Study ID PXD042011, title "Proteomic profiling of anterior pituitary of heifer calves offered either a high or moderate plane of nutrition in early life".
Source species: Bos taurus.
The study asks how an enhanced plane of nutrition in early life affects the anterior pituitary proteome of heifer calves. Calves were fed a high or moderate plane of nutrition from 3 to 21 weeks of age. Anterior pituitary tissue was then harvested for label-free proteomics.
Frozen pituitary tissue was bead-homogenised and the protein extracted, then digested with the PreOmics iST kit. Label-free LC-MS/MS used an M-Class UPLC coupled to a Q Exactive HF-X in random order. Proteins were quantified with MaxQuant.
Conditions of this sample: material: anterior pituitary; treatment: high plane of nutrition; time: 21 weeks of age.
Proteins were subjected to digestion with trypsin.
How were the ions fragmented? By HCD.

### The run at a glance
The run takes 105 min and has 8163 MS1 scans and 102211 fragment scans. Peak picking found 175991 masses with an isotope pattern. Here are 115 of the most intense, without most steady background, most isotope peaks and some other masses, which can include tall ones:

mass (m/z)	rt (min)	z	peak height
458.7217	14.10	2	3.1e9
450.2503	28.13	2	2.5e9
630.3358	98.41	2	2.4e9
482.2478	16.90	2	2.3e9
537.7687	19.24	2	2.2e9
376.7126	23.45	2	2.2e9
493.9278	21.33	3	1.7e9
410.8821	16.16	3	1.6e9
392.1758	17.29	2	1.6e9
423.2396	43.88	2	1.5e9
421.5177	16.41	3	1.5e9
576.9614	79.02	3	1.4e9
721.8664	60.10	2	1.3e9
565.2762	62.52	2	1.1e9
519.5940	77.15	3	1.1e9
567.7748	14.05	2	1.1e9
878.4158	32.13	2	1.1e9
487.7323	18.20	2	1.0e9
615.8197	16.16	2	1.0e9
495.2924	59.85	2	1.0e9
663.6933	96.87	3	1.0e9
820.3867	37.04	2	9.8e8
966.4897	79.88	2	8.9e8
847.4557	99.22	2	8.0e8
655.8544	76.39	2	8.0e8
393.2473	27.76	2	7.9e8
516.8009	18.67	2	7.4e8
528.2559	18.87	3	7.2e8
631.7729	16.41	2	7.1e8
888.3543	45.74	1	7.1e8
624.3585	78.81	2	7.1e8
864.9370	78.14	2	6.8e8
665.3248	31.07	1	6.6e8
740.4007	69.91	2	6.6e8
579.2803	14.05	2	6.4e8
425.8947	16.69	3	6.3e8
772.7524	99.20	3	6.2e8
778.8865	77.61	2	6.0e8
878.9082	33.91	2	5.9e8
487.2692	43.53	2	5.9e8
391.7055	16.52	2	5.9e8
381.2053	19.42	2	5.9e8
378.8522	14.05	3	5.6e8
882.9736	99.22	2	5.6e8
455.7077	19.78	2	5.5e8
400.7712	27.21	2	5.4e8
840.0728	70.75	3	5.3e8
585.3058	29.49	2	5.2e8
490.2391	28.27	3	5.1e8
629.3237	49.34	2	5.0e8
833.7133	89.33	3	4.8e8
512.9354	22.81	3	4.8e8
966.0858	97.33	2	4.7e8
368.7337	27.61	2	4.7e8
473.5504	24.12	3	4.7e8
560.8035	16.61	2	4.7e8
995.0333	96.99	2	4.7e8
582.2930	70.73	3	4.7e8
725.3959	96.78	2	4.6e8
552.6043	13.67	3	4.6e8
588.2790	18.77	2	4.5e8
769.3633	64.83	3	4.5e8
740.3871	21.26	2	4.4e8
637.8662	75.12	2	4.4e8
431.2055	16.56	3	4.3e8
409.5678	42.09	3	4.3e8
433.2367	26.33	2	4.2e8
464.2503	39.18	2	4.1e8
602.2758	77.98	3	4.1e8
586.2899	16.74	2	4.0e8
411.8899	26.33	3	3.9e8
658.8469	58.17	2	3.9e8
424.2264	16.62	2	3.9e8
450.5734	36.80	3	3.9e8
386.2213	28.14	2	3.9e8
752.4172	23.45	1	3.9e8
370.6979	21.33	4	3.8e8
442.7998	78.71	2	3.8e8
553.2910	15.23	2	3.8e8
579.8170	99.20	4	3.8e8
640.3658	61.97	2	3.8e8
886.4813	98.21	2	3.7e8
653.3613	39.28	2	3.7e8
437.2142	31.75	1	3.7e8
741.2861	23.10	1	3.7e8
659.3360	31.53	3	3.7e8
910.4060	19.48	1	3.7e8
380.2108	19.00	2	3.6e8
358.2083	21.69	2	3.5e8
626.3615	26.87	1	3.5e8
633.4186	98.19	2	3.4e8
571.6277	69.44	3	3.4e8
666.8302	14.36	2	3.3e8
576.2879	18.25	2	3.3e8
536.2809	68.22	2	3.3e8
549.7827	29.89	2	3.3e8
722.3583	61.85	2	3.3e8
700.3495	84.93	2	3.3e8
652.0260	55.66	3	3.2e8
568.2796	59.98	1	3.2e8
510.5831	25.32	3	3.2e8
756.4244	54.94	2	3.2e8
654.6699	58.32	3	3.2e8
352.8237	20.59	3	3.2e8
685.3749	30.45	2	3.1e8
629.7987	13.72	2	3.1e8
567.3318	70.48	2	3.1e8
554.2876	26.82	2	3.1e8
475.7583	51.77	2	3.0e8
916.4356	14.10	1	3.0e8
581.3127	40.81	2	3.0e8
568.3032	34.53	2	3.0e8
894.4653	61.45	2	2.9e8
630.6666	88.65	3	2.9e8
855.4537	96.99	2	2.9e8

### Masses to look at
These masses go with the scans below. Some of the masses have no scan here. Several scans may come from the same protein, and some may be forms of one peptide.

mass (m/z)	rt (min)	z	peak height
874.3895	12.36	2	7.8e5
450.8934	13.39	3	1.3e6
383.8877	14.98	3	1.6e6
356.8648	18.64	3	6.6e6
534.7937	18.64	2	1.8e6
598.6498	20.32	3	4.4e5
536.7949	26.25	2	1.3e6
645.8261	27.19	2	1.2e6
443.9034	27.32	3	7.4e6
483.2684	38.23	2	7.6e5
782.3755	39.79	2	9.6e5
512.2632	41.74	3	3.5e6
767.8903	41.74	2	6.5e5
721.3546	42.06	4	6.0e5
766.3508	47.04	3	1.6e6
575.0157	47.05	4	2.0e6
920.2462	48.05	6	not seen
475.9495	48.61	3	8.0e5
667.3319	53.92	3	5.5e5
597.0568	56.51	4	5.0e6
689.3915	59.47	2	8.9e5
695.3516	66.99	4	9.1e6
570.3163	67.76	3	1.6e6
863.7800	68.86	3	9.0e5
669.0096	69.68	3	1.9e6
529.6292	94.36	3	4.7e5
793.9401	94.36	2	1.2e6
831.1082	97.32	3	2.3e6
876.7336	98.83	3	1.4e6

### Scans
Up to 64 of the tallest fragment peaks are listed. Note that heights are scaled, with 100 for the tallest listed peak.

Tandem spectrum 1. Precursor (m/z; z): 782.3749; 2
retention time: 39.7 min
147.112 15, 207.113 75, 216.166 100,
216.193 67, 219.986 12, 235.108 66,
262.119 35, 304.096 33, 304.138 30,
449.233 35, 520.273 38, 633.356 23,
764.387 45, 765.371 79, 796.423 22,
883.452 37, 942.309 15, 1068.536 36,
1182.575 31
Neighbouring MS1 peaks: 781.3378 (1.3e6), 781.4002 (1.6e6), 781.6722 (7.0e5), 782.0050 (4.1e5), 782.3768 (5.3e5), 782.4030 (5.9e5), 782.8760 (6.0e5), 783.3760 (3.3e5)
Peak annotations: 147.112 y1 +K, 449.233 y4 +SSQ, 520.273 y5 +A, 633.356 y6 +I, 796.423 y7 +Y, 883.452 y8 +S, 1068.536 y10 +GQ, 1182.575 y11 +N, 235.108 b2 +AY, 207.113 a2, 262.119 internal FN
Best candidate: AYFNGQSYIASSQK
How sure: high, 99%
Runners-up: none close

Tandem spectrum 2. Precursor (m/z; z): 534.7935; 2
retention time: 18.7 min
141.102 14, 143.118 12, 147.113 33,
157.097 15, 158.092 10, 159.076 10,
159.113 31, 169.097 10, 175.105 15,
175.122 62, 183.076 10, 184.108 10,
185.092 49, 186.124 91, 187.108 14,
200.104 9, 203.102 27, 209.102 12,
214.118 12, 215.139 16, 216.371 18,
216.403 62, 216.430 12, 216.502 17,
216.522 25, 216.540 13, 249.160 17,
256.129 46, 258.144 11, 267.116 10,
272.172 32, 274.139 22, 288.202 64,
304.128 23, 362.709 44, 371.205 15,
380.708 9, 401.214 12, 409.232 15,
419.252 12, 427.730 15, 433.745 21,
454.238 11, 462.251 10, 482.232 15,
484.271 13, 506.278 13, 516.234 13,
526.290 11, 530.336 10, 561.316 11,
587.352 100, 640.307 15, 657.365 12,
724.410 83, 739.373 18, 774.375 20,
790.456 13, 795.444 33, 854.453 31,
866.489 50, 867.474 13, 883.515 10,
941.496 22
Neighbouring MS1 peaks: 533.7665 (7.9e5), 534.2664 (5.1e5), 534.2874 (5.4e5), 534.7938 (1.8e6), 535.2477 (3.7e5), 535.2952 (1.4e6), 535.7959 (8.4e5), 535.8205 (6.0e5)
Peak annotations: 175.122 y1 +R, 288.202 y2 +L, 530.336 y4 +LE, 587.352 y5 +G, 724.410 y6 +H, 362.709 y6++, 795.444 y7 +A, 866.489 y8 +A, 433.745 y8++, 484.271 y9++ +T, 203.102 b2 +TT, 274.139 b3 +A, 482.232 b5 +AH, 158.092 y1-NH3, 185.092 b2-H2O, 256.129 b3-H2O, 175.105 a2, 454.238 a5, 526.290 precursor-NH3++, 209.102 internal AH
Best candidate: TTAAHGLELR
How sure: high, 99%
Runners-up: none close

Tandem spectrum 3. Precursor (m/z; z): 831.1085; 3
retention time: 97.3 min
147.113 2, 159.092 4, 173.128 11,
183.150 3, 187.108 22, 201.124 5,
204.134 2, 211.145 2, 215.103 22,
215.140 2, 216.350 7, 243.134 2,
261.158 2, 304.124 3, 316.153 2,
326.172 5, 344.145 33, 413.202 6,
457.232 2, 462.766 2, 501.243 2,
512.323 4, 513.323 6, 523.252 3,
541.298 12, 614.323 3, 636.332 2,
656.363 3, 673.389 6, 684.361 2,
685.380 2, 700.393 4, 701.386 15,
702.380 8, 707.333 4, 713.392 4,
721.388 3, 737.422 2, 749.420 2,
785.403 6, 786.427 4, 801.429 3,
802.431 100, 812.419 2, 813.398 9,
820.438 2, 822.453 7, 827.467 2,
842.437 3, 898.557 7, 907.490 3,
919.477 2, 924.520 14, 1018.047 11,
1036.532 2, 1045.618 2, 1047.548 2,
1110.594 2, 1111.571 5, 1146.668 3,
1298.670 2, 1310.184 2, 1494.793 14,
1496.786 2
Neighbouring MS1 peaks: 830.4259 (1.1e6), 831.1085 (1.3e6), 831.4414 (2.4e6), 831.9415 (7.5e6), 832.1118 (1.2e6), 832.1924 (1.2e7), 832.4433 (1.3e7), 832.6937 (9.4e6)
Peak annotations: 147.113 y1 +K, 827.467 y7, 924.520 y8 +P, 462.766 y8++, 1110.594 y9 +W, 1298.670 y11 +ST, 1494.793 y13 +PV, 1018.047 y18++, 215.103 b2 +DV, 344.145 b3 +E, 457.232 b4 +I, 215.140 y4-NH3++, 907.490 y8-NH3, 187.108 a2, 316.153 a3, 326.172 internal PLD, 413.202 internal PLDS, 541.298 internal PLDSK, 159.092 W immonium
Best candidate: DVEIPLDSKPVSTWPAYFSIVK
How sure: fairly high, 90%
Runners-up: none close

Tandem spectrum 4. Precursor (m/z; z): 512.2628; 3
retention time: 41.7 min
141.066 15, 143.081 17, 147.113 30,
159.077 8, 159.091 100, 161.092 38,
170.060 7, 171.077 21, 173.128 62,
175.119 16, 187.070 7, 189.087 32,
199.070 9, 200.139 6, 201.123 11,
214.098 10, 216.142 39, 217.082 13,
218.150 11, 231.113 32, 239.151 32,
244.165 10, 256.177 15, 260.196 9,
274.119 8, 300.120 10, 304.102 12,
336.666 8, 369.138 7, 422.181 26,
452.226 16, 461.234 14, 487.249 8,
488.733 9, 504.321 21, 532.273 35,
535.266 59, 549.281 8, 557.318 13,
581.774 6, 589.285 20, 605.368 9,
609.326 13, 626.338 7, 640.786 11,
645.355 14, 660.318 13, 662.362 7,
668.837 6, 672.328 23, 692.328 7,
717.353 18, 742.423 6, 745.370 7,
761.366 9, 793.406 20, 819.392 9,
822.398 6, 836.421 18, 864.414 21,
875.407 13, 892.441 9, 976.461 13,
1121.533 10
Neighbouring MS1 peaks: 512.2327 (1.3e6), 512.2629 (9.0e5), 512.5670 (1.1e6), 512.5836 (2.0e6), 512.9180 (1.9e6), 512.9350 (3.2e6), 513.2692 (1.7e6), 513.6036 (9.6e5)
Peak annotations: 147.113 y1 +K, 260.196 y2 +L, 504.321 y4 +PF, 605.368 y5 +T, 742.423 y6 +H, 609.326 y11++, 717.353 y13++ +SE, 189.087 b2 +TS, 171.077 b2-H2O, 300.120 b3-H2O, 161.092 a2
Best candidate: TSESTSSLHTPFLK
How sure: high, 99%
Runners-up: none close
Probable second peptide in the scan: ADWWTNTAHYNR/3 at m/z 512.23, with 175.119 y1, 187.070 b2, 452.226 y3, 589.285 y4, 660.318 y5, 761.366 y6, 875.407 y7, 976.461 y8

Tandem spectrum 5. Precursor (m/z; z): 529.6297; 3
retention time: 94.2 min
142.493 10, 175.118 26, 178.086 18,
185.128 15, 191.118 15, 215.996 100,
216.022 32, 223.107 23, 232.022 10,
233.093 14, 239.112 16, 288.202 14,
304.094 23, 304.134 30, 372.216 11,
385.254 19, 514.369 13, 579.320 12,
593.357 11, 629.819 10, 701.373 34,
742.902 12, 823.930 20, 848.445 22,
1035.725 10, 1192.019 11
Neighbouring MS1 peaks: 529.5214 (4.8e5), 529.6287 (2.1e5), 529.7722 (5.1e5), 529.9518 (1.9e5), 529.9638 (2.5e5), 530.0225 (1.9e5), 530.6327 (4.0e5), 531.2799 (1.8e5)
Peak annotations: 175.118 y1 +R, 288.202 y2 +I, 385.254 y3 +P, 701.373 y6 +GMQ, 848.445 y7 +F, 185.128 b2 +LA
Best candidate: LAVVDQLFGMQPIR
How sure: fairly high, 90%
Runners-up: none close

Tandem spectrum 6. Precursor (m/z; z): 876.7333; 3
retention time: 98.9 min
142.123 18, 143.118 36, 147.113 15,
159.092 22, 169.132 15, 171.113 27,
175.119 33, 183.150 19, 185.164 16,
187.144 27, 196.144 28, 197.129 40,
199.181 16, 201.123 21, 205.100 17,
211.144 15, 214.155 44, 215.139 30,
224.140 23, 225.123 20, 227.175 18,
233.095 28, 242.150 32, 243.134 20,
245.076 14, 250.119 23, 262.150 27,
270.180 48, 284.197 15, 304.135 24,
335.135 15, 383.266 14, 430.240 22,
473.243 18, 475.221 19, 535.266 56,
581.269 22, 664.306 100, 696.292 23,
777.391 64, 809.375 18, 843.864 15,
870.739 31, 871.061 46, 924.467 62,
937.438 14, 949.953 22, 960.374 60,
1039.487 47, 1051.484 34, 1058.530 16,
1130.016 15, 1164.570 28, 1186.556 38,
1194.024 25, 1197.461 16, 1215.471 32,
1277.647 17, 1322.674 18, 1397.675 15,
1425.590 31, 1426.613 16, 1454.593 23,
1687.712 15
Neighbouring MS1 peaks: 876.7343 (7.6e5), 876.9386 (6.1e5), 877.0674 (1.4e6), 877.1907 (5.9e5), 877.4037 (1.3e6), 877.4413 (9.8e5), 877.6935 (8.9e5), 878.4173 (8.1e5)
Peak annotations: 175.119 y1 +R, 535.266 y4 +SC[Carbamidomethyl]L, 664.306 y5 +E, 777.391 y6 +I, 924.467 y7 +F, 1039.487 y8 +D, 1186.556 y9 +F, 949.953 y16++, 1194.024 y20++, 242.150 b2 +QL, 224.140 b2-H2O, 225.123 b2-NH3, 1215.471 b11-NH3, 1687.712 b15-NH3, 843.864 b15-H2O++, 214.155 a2, 870.739 precursor-H2O+++, 871.061 precursor-NH3+++, 183.150 internal PL-CO, 211.144 internal PL, 215.139 internal LE-CO, 243.134 internal LE, 245.076 internal ED, 473.243 internal PLFD
Best candidate: QLEDEDGSRDSPLFDFIESC[Carbamidomethyl]LR
How sure: fairly high, 90%
Runners-up: none close

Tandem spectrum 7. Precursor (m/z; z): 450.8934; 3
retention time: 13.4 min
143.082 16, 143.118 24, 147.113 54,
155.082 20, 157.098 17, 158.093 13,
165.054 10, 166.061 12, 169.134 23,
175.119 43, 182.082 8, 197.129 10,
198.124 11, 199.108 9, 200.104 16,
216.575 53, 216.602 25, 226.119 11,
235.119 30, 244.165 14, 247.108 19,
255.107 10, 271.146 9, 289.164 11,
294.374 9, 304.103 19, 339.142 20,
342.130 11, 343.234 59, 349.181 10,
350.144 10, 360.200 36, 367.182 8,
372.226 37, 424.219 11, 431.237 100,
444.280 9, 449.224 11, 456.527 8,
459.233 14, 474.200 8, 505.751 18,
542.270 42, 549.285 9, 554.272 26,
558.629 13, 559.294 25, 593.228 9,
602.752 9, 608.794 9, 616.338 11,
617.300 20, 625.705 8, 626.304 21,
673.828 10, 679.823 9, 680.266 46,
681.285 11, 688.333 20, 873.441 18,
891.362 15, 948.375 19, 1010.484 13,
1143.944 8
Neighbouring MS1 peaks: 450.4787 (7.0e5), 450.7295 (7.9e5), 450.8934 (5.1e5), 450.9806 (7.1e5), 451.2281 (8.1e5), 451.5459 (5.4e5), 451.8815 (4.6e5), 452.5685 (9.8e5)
Peak annotations: 147.113 y1 +K, 343.234 y3 +PV, 444.280 y4 +T, 873.441 y8, 1010.484 y9 +H, 505.751 y9++, 554.272 y10++ +P, 626.304 y12++ +GS, 157.098 b2 +VG, 617.300 y12-H2O++, 226.119 b3-H2O, 350.144 internal PHD, 593.228 internal PHDEN
Best candidate: VGSPHDENATPVK
How sure: high, 99%
Runners-up: none close

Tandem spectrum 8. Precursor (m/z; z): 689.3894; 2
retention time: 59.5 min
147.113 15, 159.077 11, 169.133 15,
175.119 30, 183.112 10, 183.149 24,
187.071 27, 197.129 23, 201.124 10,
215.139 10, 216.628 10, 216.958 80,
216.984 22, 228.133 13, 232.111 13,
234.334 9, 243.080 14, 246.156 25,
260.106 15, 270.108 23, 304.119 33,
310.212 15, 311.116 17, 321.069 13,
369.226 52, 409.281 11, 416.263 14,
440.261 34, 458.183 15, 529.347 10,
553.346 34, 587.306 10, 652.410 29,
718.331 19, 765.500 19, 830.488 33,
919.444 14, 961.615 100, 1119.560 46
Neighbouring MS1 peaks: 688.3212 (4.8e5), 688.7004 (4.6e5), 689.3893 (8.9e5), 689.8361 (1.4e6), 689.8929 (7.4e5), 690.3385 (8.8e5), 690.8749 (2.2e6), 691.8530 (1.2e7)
Peak annotations: 175.119 y1 +R, 369.226 y3 +PP, 440.261 y4 +A, 553.346 y5 +L, 652.410 y6 +V, 765.500 y7 +I, 961.615 y9 +PV, 187.071 b2 +GE, 270.108 b3-H2O, 159.077 a2, 310.212 internal PVI, 409.281 internal PVIV
Best candidate: GETEPVIVLAPPR
How sure: high, 99%
Runners-up: none close
Probable second peptide in the scan: VC[Carbamidomethyl]C[Carbamidomethyl]EGMLIQLR/2 at m/z 689.84, with 260.106 b2, 416.263 y3, 529.347 y4, 830.488 y7, 1119.560 y9

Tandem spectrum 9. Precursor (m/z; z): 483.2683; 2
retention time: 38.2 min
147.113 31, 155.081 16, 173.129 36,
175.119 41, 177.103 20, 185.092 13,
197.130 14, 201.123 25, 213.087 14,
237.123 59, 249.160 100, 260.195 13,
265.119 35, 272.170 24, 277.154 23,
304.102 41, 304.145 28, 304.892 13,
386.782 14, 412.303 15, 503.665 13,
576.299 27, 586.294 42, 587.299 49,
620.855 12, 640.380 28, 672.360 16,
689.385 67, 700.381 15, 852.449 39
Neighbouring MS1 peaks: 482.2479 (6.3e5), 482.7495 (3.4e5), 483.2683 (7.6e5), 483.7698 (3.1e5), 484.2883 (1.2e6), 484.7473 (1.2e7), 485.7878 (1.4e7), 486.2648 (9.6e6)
Peak annotations: 147.113 y1 +K, 260.195 y2 +L, 576.299 y5 +SDN, 689.385 y6 +L, 852.449 y7 +Y, 277.154 b2 +IY, 672.360 y6-NH3, 249.160 a2
Best candidate: IYLSDNLK
How sure: high, 99%
Runners-up: none close

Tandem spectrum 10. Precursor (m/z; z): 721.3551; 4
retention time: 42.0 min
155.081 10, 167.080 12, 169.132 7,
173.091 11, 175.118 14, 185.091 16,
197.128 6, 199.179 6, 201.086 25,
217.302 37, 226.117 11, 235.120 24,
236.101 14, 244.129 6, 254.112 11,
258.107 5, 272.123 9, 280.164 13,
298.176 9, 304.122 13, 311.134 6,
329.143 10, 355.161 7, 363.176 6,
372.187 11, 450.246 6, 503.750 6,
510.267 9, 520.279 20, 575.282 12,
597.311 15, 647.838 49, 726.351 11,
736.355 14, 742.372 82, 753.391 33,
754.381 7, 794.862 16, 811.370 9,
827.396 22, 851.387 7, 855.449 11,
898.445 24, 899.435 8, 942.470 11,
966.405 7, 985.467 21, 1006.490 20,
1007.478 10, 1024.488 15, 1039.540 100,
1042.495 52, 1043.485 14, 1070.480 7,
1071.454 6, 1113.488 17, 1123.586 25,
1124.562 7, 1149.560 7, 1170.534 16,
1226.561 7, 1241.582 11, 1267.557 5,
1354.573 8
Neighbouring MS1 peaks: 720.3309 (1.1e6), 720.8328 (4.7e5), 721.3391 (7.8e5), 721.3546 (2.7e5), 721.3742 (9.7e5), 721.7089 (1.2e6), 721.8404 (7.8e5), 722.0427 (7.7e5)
Peak annotations: 175.118 y1 +R, 736.355 y7, 851.387 y8 +D, 966.405 y9 +D, 1113.488 y10 +F, 1226.561 y11 +L, 794.862 y14++ +PHQ, 647.838 b12++, 510.267 b14+++ +PH, 1124.562 b20++
Best candidate: RRVPVSQPGMADPHQLFDDTSSAQSR
How sure: fairly high, 90%
Runners-up: none close
Probable second peptide in the scan: DKPQANVPSSVPSLPAGSGPEK/3 at m/z 721.37, with 244.129 b2, 742.372 y8, 753.391 b7, 855.449 y9, 1039.540 y11

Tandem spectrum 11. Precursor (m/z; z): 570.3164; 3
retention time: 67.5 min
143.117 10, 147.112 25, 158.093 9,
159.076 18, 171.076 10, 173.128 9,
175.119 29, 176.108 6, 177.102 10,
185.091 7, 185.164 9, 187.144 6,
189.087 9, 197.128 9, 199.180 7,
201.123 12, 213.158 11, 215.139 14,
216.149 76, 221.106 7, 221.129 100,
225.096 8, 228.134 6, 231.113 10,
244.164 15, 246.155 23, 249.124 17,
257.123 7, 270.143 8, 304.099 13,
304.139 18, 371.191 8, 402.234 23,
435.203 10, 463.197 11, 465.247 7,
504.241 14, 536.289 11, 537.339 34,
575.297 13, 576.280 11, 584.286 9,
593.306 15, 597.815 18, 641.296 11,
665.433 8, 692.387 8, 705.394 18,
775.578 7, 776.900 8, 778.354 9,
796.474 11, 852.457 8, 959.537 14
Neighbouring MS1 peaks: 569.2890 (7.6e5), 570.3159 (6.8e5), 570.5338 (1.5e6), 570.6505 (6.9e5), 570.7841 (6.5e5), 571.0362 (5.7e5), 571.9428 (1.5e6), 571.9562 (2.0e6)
Peak annotations: 147.112 y1 +K, 537.339 y5, 665.433 y6 +K, 796.474 y7 +M, 959.537 y8 +Y, 249.124 b2 +TF, 231.113 b2-H2O, 221.129 a2, 536.289 internal LYMK
Best candidate: TFTSLSLYMKPPPVK
How sure: fairly high, 90%
Runners-up: none close

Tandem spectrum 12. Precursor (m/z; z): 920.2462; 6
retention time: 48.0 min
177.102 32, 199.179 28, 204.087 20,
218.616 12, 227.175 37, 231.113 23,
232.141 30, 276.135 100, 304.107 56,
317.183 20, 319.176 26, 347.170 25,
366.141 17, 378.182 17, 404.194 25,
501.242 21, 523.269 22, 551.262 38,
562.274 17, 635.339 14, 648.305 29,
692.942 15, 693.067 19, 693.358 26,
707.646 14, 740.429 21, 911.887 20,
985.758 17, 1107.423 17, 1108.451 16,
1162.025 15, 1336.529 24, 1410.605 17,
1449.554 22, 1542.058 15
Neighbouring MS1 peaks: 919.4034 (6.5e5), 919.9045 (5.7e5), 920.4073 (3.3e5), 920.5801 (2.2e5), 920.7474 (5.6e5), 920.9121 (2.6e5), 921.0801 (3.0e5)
Peak annotations: none
Best candidate: unidentified

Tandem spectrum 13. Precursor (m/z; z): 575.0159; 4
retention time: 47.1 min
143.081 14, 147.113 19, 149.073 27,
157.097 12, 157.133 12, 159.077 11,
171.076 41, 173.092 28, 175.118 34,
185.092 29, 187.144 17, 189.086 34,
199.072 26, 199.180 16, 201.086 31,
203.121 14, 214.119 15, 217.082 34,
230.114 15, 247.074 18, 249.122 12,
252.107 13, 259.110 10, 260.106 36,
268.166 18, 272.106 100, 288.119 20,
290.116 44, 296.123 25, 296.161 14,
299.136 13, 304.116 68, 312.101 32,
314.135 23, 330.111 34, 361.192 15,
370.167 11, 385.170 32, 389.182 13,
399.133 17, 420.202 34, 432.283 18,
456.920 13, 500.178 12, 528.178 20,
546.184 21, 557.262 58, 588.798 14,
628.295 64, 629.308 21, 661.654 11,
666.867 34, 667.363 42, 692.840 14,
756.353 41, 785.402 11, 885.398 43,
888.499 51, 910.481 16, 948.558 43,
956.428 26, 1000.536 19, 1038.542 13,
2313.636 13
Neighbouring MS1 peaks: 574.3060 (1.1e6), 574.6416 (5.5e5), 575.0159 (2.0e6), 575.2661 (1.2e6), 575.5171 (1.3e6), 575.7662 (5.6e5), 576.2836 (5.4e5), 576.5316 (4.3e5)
Peak annotations: 175.118 y1 +R, 420.202 y3 +NM, 557.262 y4 +H, 628.295 y5 +A, 756.353 y6 +Q, 885.398 y7 +E, 956.428 y8 +A, 217.082 b2 +ES, 370.167 y6-NH3++, 199.072 b2-H2O, 330.111 b3-H2O, 546.184 b5-H2O, 189.086 a2
Best candidate: ESMDTINHATQLAEQAHNMR
How sure: fairly high, 90%
Runners-up: none close

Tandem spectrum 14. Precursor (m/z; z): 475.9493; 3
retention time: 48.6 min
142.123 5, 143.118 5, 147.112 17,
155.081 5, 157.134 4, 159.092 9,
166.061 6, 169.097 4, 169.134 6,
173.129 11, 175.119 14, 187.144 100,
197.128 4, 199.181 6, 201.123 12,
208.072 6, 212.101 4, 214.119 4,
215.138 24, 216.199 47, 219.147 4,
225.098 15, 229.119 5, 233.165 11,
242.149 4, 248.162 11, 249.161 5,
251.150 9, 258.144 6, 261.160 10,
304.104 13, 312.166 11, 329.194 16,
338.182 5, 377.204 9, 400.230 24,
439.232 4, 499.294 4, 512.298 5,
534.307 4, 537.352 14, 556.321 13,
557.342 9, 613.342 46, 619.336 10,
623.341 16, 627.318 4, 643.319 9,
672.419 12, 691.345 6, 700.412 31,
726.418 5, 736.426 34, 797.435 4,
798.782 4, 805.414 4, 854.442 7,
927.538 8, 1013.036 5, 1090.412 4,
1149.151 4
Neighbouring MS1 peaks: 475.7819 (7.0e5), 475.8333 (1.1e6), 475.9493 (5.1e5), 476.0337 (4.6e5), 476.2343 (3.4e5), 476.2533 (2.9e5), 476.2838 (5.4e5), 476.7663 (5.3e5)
Peak annotations: 175.119 y1 +R, 329.194 y3 +PG, 400.230 y4 +A, 499.294 y5 +V, 556.321 y6 +G, 613.342 y7 +G, 726.418 y8 +L, 537.352 b5, 700.412 b6 +Y, 927.538 b9 +LGG, 312.166 y3-NH3, 672.419 a6, 214.119 internal GGV
Best candidate: IRGPIYLGGVAPGR
How sure: high, 99%
Runners-up: none close

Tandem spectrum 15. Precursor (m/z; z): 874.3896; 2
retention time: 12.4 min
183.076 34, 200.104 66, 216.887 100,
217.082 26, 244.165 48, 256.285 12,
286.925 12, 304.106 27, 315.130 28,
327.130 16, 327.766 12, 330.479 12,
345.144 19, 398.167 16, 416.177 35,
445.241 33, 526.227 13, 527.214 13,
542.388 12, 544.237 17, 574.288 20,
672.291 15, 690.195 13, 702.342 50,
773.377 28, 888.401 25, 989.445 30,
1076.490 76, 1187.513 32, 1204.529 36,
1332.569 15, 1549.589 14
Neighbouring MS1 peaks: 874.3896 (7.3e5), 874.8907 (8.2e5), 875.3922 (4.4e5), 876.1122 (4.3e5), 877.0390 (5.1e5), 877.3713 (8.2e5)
Peak annotations: 244.165 y2 +PK, 445.241 y5 +GGS, 574.288 y6 +E, 702.342 y8 +GA, 773.377 y9 +A, 888.401 y10 +D, 989.445 y11 +T, 1076.490 y12 +S, 1204.529 y13 +Q, 200.104 b2 +AQ, 315.130 b3 +D, 416.177 b4 +T, 544.237 b5 +Q, 672.291 b6 +Q, 1187.513 y13-NH3, 183.076 b2-NH3, 398.167 b4-H2O, 526.227 b5-H2O, 527.214 b5-NH3, 217.082 internal DT
Best candidate: AQDTQQSTDAGAEGGSPK
How sure: high, 99%
Runners-up: none close

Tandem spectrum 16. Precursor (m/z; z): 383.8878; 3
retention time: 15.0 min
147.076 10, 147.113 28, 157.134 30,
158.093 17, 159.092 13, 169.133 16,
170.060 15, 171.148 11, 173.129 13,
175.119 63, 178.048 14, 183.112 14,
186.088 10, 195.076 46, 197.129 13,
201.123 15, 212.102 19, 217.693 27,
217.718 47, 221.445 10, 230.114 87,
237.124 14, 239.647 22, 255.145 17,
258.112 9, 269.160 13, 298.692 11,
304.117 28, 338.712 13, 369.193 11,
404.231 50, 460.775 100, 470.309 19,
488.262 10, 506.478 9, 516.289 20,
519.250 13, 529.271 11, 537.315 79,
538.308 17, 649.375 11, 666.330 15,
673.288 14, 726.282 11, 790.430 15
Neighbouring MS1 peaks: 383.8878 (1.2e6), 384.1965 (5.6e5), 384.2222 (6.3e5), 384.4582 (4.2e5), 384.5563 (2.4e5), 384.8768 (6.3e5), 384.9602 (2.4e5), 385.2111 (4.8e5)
Peak annotations: 175.119 y1 +R, 537.315 y5, 269.160 y5++, 460.775 y9++, 230.114 b2 +TQ, 404.231 b8++, 158.093 y1-NH3, 255.145 y2-NH3, 516.289 y10-NH3++, 212.102 b2-H2O
Best candidate: TQLGGRPPAPR
How sure: fairly high, 90%
Runners-up: none close

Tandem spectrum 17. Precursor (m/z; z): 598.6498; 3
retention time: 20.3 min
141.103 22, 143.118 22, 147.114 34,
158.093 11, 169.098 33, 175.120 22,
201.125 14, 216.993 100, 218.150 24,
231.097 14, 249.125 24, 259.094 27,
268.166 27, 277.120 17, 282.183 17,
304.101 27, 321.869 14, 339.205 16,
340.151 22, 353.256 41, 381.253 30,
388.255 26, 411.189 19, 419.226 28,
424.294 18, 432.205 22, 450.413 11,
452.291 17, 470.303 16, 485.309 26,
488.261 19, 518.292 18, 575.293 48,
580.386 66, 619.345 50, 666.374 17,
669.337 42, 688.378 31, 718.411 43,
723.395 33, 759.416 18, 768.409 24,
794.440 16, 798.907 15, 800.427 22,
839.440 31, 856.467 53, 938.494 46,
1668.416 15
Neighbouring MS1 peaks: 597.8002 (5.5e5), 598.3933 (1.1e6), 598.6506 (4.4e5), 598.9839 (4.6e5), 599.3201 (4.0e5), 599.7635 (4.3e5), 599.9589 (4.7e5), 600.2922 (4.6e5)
Peak annotations: 175.120 y1 +R, 488.261 y5, 575.293 y6 +S, 688.378 y7 +L, 759.416 y8 +A, 856.467 y9 +P, 666.374 b8, 723.395 b9 +G, 794.440 b10 +A, 938.494 b12 +GS, 158.093 y1-NH3, 839.440 y9-NH3, 282.183 internal PAL
Best candidate: RPAGGGGLGAGSPALSGGQAR
How sure: fairly high, 90%
Runners-up: none close

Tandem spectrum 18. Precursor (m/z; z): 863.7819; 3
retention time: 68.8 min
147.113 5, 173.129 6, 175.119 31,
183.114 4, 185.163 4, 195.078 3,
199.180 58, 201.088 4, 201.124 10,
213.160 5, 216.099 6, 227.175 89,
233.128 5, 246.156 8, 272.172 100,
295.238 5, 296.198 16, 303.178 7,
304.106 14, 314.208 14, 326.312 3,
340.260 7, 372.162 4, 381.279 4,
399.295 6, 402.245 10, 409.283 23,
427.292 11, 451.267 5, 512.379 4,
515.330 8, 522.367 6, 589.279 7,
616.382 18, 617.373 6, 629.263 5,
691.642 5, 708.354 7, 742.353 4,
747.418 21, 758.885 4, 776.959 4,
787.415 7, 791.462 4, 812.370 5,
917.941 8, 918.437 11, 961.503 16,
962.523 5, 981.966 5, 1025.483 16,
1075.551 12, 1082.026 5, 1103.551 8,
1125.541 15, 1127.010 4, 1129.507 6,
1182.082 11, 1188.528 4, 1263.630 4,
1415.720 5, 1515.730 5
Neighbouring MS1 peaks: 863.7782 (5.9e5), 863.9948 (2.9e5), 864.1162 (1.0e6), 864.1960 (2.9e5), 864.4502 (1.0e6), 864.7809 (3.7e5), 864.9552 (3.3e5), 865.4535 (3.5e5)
Peak annotations: 175.119 y1 +R, 303.178 y2 +Q, 402.245 y3 +V, 515.330 y4 +L, 616.382 y5 +T, 747.418 y6 +M, 961.503 y8 +VD, 1075.551 y9 +N, 1263.630 y11 +ST, 917.941 y16++, 981.966 y17++ +Q, 1025.483 y18++ +S, 1082.026 y19++ +L, 1125.541 y20++ +S, 1182.082 y21++ +I, 227.175 b2 +LL, 340.260 b3 +I, 427.292 b4 +S, 409.283 b4-H2O, 522.367 b5-H2O, 199.180 a2, 399.295 a4, 173.129 internal IS-CO, 183.114 internal IS-H2O, 185.163 internal LV-CO, 201.124 internal IS, 213.160 internal LV, 216.099 internal SQ, 296.198 internal LIS-H2O, 314.208 internal LIS, 918.437 y16++ iso1
Best candidate: LLISLSQGNRDESTNVDMTLVQR
How sure: high, 99%
Runners-up: none close

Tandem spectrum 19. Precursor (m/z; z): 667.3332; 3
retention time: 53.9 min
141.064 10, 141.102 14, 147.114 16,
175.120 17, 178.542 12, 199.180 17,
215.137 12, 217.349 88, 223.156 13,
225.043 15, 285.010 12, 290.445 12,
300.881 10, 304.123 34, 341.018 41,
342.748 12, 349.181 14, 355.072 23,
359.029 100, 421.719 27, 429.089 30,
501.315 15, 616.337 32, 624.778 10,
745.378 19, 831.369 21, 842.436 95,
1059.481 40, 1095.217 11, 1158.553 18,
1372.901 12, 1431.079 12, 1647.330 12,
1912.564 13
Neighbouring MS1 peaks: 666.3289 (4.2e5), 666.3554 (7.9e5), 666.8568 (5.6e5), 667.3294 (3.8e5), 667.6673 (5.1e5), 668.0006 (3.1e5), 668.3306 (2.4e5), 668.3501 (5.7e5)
Peak annotations: 175.120 y1 +R, 501.315 y4 +INV, 616.337 y5 +D, 745.378 y6 +E, 842.436 y7 +P, 421.719 y7++, 831.369 b7, 1059.481 b9 +LD, 1158.553 b10 +V
Best candidate: KISEEDELDVPEDINVR
How sure: fairly high, 90%
Runners-up: none close

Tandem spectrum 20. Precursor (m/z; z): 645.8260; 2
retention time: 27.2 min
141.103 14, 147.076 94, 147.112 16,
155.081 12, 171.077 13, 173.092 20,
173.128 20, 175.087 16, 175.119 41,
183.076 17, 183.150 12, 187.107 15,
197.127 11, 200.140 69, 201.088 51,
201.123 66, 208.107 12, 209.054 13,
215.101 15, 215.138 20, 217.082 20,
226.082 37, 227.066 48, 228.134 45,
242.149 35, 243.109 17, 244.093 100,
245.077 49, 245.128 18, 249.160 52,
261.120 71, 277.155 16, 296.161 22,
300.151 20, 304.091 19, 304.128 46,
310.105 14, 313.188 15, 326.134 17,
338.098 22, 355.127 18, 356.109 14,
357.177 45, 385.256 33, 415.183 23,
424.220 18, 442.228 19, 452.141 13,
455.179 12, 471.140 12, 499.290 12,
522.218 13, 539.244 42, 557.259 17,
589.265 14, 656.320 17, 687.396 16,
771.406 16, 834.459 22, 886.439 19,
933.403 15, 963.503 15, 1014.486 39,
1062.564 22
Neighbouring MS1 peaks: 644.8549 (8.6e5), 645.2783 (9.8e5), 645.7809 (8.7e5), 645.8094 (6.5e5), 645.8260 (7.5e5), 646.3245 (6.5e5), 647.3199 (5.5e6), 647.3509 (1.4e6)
Peak annotations: 175.119 y1 +R, 385.256 y3 +PL, 499.290 y4 +N, 771.406 y7 +SQG, 886.439 y8 +D, 1014.486 y9 +Q, 277.155 b2 +YL, 589.265 b5-H2O, 249.160 a2
Best candidate: YLQDSQGNPLR
How sure: fairly high, 90%
Runners-up: none close

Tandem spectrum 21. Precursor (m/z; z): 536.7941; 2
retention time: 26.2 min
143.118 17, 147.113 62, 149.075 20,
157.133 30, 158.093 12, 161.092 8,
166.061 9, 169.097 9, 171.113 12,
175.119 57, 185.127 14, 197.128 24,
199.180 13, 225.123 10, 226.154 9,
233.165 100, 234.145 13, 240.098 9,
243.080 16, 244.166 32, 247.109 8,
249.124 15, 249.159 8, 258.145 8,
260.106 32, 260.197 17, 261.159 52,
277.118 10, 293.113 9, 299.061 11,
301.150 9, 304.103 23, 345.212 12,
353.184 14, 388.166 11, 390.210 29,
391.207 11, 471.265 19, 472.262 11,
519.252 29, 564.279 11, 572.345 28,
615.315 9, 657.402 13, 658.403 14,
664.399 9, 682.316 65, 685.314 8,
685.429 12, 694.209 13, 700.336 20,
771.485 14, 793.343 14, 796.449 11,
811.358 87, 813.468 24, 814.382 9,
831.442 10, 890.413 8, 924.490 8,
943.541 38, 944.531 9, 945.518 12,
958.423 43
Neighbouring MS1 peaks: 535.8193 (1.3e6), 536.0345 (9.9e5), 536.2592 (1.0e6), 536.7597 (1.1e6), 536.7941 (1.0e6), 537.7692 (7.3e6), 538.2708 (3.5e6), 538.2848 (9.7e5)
Peak annotations: 147.113 y1 +K, 244.166 y2 +P, 345.212 y3 +T, 572.345 y6 +GAV, 685.429 y7 +L, 260.106 b2 +MQ, 388.166 b3 +Q, 226.154 y2-H2O, 249.159 y5-H2O++, 796.449 y8-NH3, 243.080 b2-NH3
Best candidate: MQQLGAVTPK
How sure: high, 99%
Runners-up: none close
Probable second peptide in the scan: IFEYESQR/2 at m/z 536.26, with 175.119 y1, 261.159 b2, 390.210 y3, 519.252 y4, 682.316 y5, 811.358 y6, 958.423 y7

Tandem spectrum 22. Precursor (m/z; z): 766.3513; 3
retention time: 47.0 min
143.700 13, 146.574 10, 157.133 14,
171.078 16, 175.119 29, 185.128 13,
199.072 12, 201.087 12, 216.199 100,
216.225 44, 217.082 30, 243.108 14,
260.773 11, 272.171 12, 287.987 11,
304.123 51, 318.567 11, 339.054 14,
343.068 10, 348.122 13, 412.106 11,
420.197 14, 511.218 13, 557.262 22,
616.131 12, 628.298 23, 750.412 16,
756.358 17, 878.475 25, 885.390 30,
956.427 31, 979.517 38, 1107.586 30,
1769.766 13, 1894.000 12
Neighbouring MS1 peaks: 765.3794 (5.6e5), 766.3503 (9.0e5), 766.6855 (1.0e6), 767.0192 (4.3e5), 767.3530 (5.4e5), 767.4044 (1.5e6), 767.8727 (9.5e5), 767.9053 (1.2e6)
Same neutral mass as scan 13, in a different charge state and at about the same time. Shared peaks include that scan's b2, y1, y4, y5 and y6.
Peak annotations: 175.119 y1 +R, 557.262 y4 +HNM, 628.298 y5 +A, 756.358 y6 +Q, 217.082 b2 +ES, 348.122 b3 +M, 199.072 b2-H2O
Best candidate: ESMDTINHATQLAEQAHNMR
How sure: fairly high, 90%
Runners-up: none close

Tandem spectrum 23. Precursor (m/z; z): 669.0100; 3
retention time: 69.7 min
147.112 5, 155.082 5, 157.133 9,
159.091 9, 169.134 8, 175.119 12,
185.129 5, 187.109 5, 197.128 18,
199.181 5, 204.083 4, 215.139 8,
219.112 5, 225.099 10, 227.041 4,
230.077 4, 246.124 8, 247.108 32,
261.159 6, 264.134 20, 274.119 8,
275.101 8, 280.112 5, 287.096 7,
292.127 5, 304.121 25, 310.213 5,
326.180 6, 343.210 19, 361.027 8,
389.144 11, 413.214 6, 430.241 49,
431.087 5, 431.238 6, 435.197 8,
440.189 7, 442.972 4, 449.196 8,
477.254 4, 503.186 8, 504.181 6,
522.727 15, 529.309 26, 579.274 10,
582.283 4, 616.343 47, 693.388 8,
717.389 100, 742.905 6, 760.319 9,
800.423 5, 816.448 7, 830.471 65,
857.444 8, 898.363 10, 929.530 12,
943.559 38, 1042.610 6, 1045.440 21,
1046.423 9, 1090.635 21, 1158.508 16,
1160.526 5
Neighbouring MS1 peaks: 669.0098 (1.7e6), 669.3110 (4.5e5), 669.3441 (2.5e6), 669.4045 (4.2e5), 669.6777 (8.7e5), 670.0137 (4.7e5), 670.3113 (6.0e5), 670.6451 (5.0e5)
Peak annotations: 175.119 y1 +R, 343.210 y3 +PA, 430.241 y4 +S, 529.309 y5 +V, 616.343 y6 +S, 717.389 y7 +T, 830.471 y8 +I, 943.559 y9 +I, 1090.635 y10 +F, 742.905 y14++, 800.423 y15++ +D, 857.444 y16++ +N, 292.127 b2 +QY, 326.180 y3-NH3, 413.214 y4-NH3, 274.119 b2-H2O, 275.101 b2-NH3, 389.144 b3-NH3, 503.186 b4-H2O, 504.181 b4-NH3, 760.319 b7-H2O, 898.363 b8-NH3, 449.196 b8-H2O++, 1045.440 b9-NH3, 522.727 b9-H2O++, 1158.508 b10-NH3, 579.274 b10-H2O++, 264.134 a2, 187.109 internal SV, 197.128 internal IT-H2O, 215.139 internal IT, 225.099 internal SH, 230.077 internal ND, 261.159 internal FI, 287.096 internal NDG
Best candidate: QYNDGLSHFIITSVSPAR
How sure: high, 99%
Runners-up: none close

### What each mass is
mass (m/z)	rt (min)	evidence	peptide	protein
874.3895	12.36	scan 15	AQDTQQSTDAGAEGGSPK	FNDC1
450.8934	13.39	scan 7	VGSPHDENATPVK	FNDC1
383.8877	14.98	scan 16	TQLGGRPPAPR	FNDC1
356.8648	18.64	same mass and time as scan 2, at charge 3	TTAAHGLELR	ASNS
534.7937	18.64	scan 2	TTAAHGLELR	ASNS
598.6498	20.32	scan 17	RPAGGGGLGAGSPALSGGQAR	RAB12
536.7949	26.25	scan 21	MQQLGAVTPK	SEC14L2
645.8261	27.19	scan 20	YLQDSQGNPLR	FNDC1
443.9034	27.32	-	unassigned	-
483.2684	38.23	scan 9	IYLSDNLK	FNDC1
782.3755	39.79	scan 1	AYFNGQSYIASSQK	LAMA4
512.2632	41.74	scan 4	TSESTSSLHTPFLK	PSMG1
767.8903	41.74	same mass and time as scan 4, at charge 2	TSESTSSLHTPFLK	PSMG1
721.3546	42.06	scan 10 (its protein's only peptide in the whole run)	RRVPVSQPGMADPHQLFDDTSSAQSR	YIF1B (rests on one peptide)
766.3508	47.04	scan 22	ESMDTINHATQLAEQAHNMR	LAMA4
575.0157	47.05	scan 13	ESMDTINHATQLAEQAHNMR	LAMA4
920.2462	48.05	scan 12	unassigned	-
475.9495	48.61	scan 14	IRGPIYLGGVAPGR	LAMA4
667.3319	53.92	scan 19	KISEEDELDVPEDINVR	FNDC1
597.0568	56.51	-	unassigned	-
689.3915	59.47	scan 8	GETEPVIVLAPPR	FNDC1
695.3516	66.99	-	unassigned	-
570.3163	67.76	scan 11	TFTSLSLYMKPPPVK	LAMA4
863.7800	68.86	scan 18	LLISLSQGNRDESTNVDMTLVQR	ANXA11
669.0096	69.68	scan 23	QYNDGLSHFIITSVSPAR	LAMA4
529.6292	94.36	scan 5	LAVVDQLFGMQPIR	ASNS
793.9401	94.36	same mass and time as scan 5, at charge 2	LAVVDQLFGMQPIR	ASNS
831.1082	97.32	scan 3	DVEIPLDSKPVSTWPAYFSIVK	LAMA4
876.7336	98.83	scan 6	QLEDEDGSRDSPLFDFIESC[Carbamidomethyl]LR	COPG1

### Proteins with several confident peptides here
- Scans 1, 3, 11, 13, 14, 22 and 23: 6 peptides of Laminin subunit alpha-4 (LAMA4, A0A3Q1N9E9). These scans cover residues 373-392, 857-871, 915-936, 1238-1251, 1307-1324 and 1589-1602 of its 1824 residues.
- Scans 2 and 5: 2 peptides of Asparagine synthetase [glutamine-hydrolyzing] (ASNS, Q1LZA3). These scans cover residues 50-63 and 408-417 of its 561 residues.
- Scans 7, 8, 9, 15, 16, 19 and 20: 7 peptides of Fibronectin type III domain-containing protein 1 (FNDC1, E1BI51). These scans cover residues 254-270, 969-997, 1233-1258, 1390-1400 and 1823-1830 of its 1909 residues.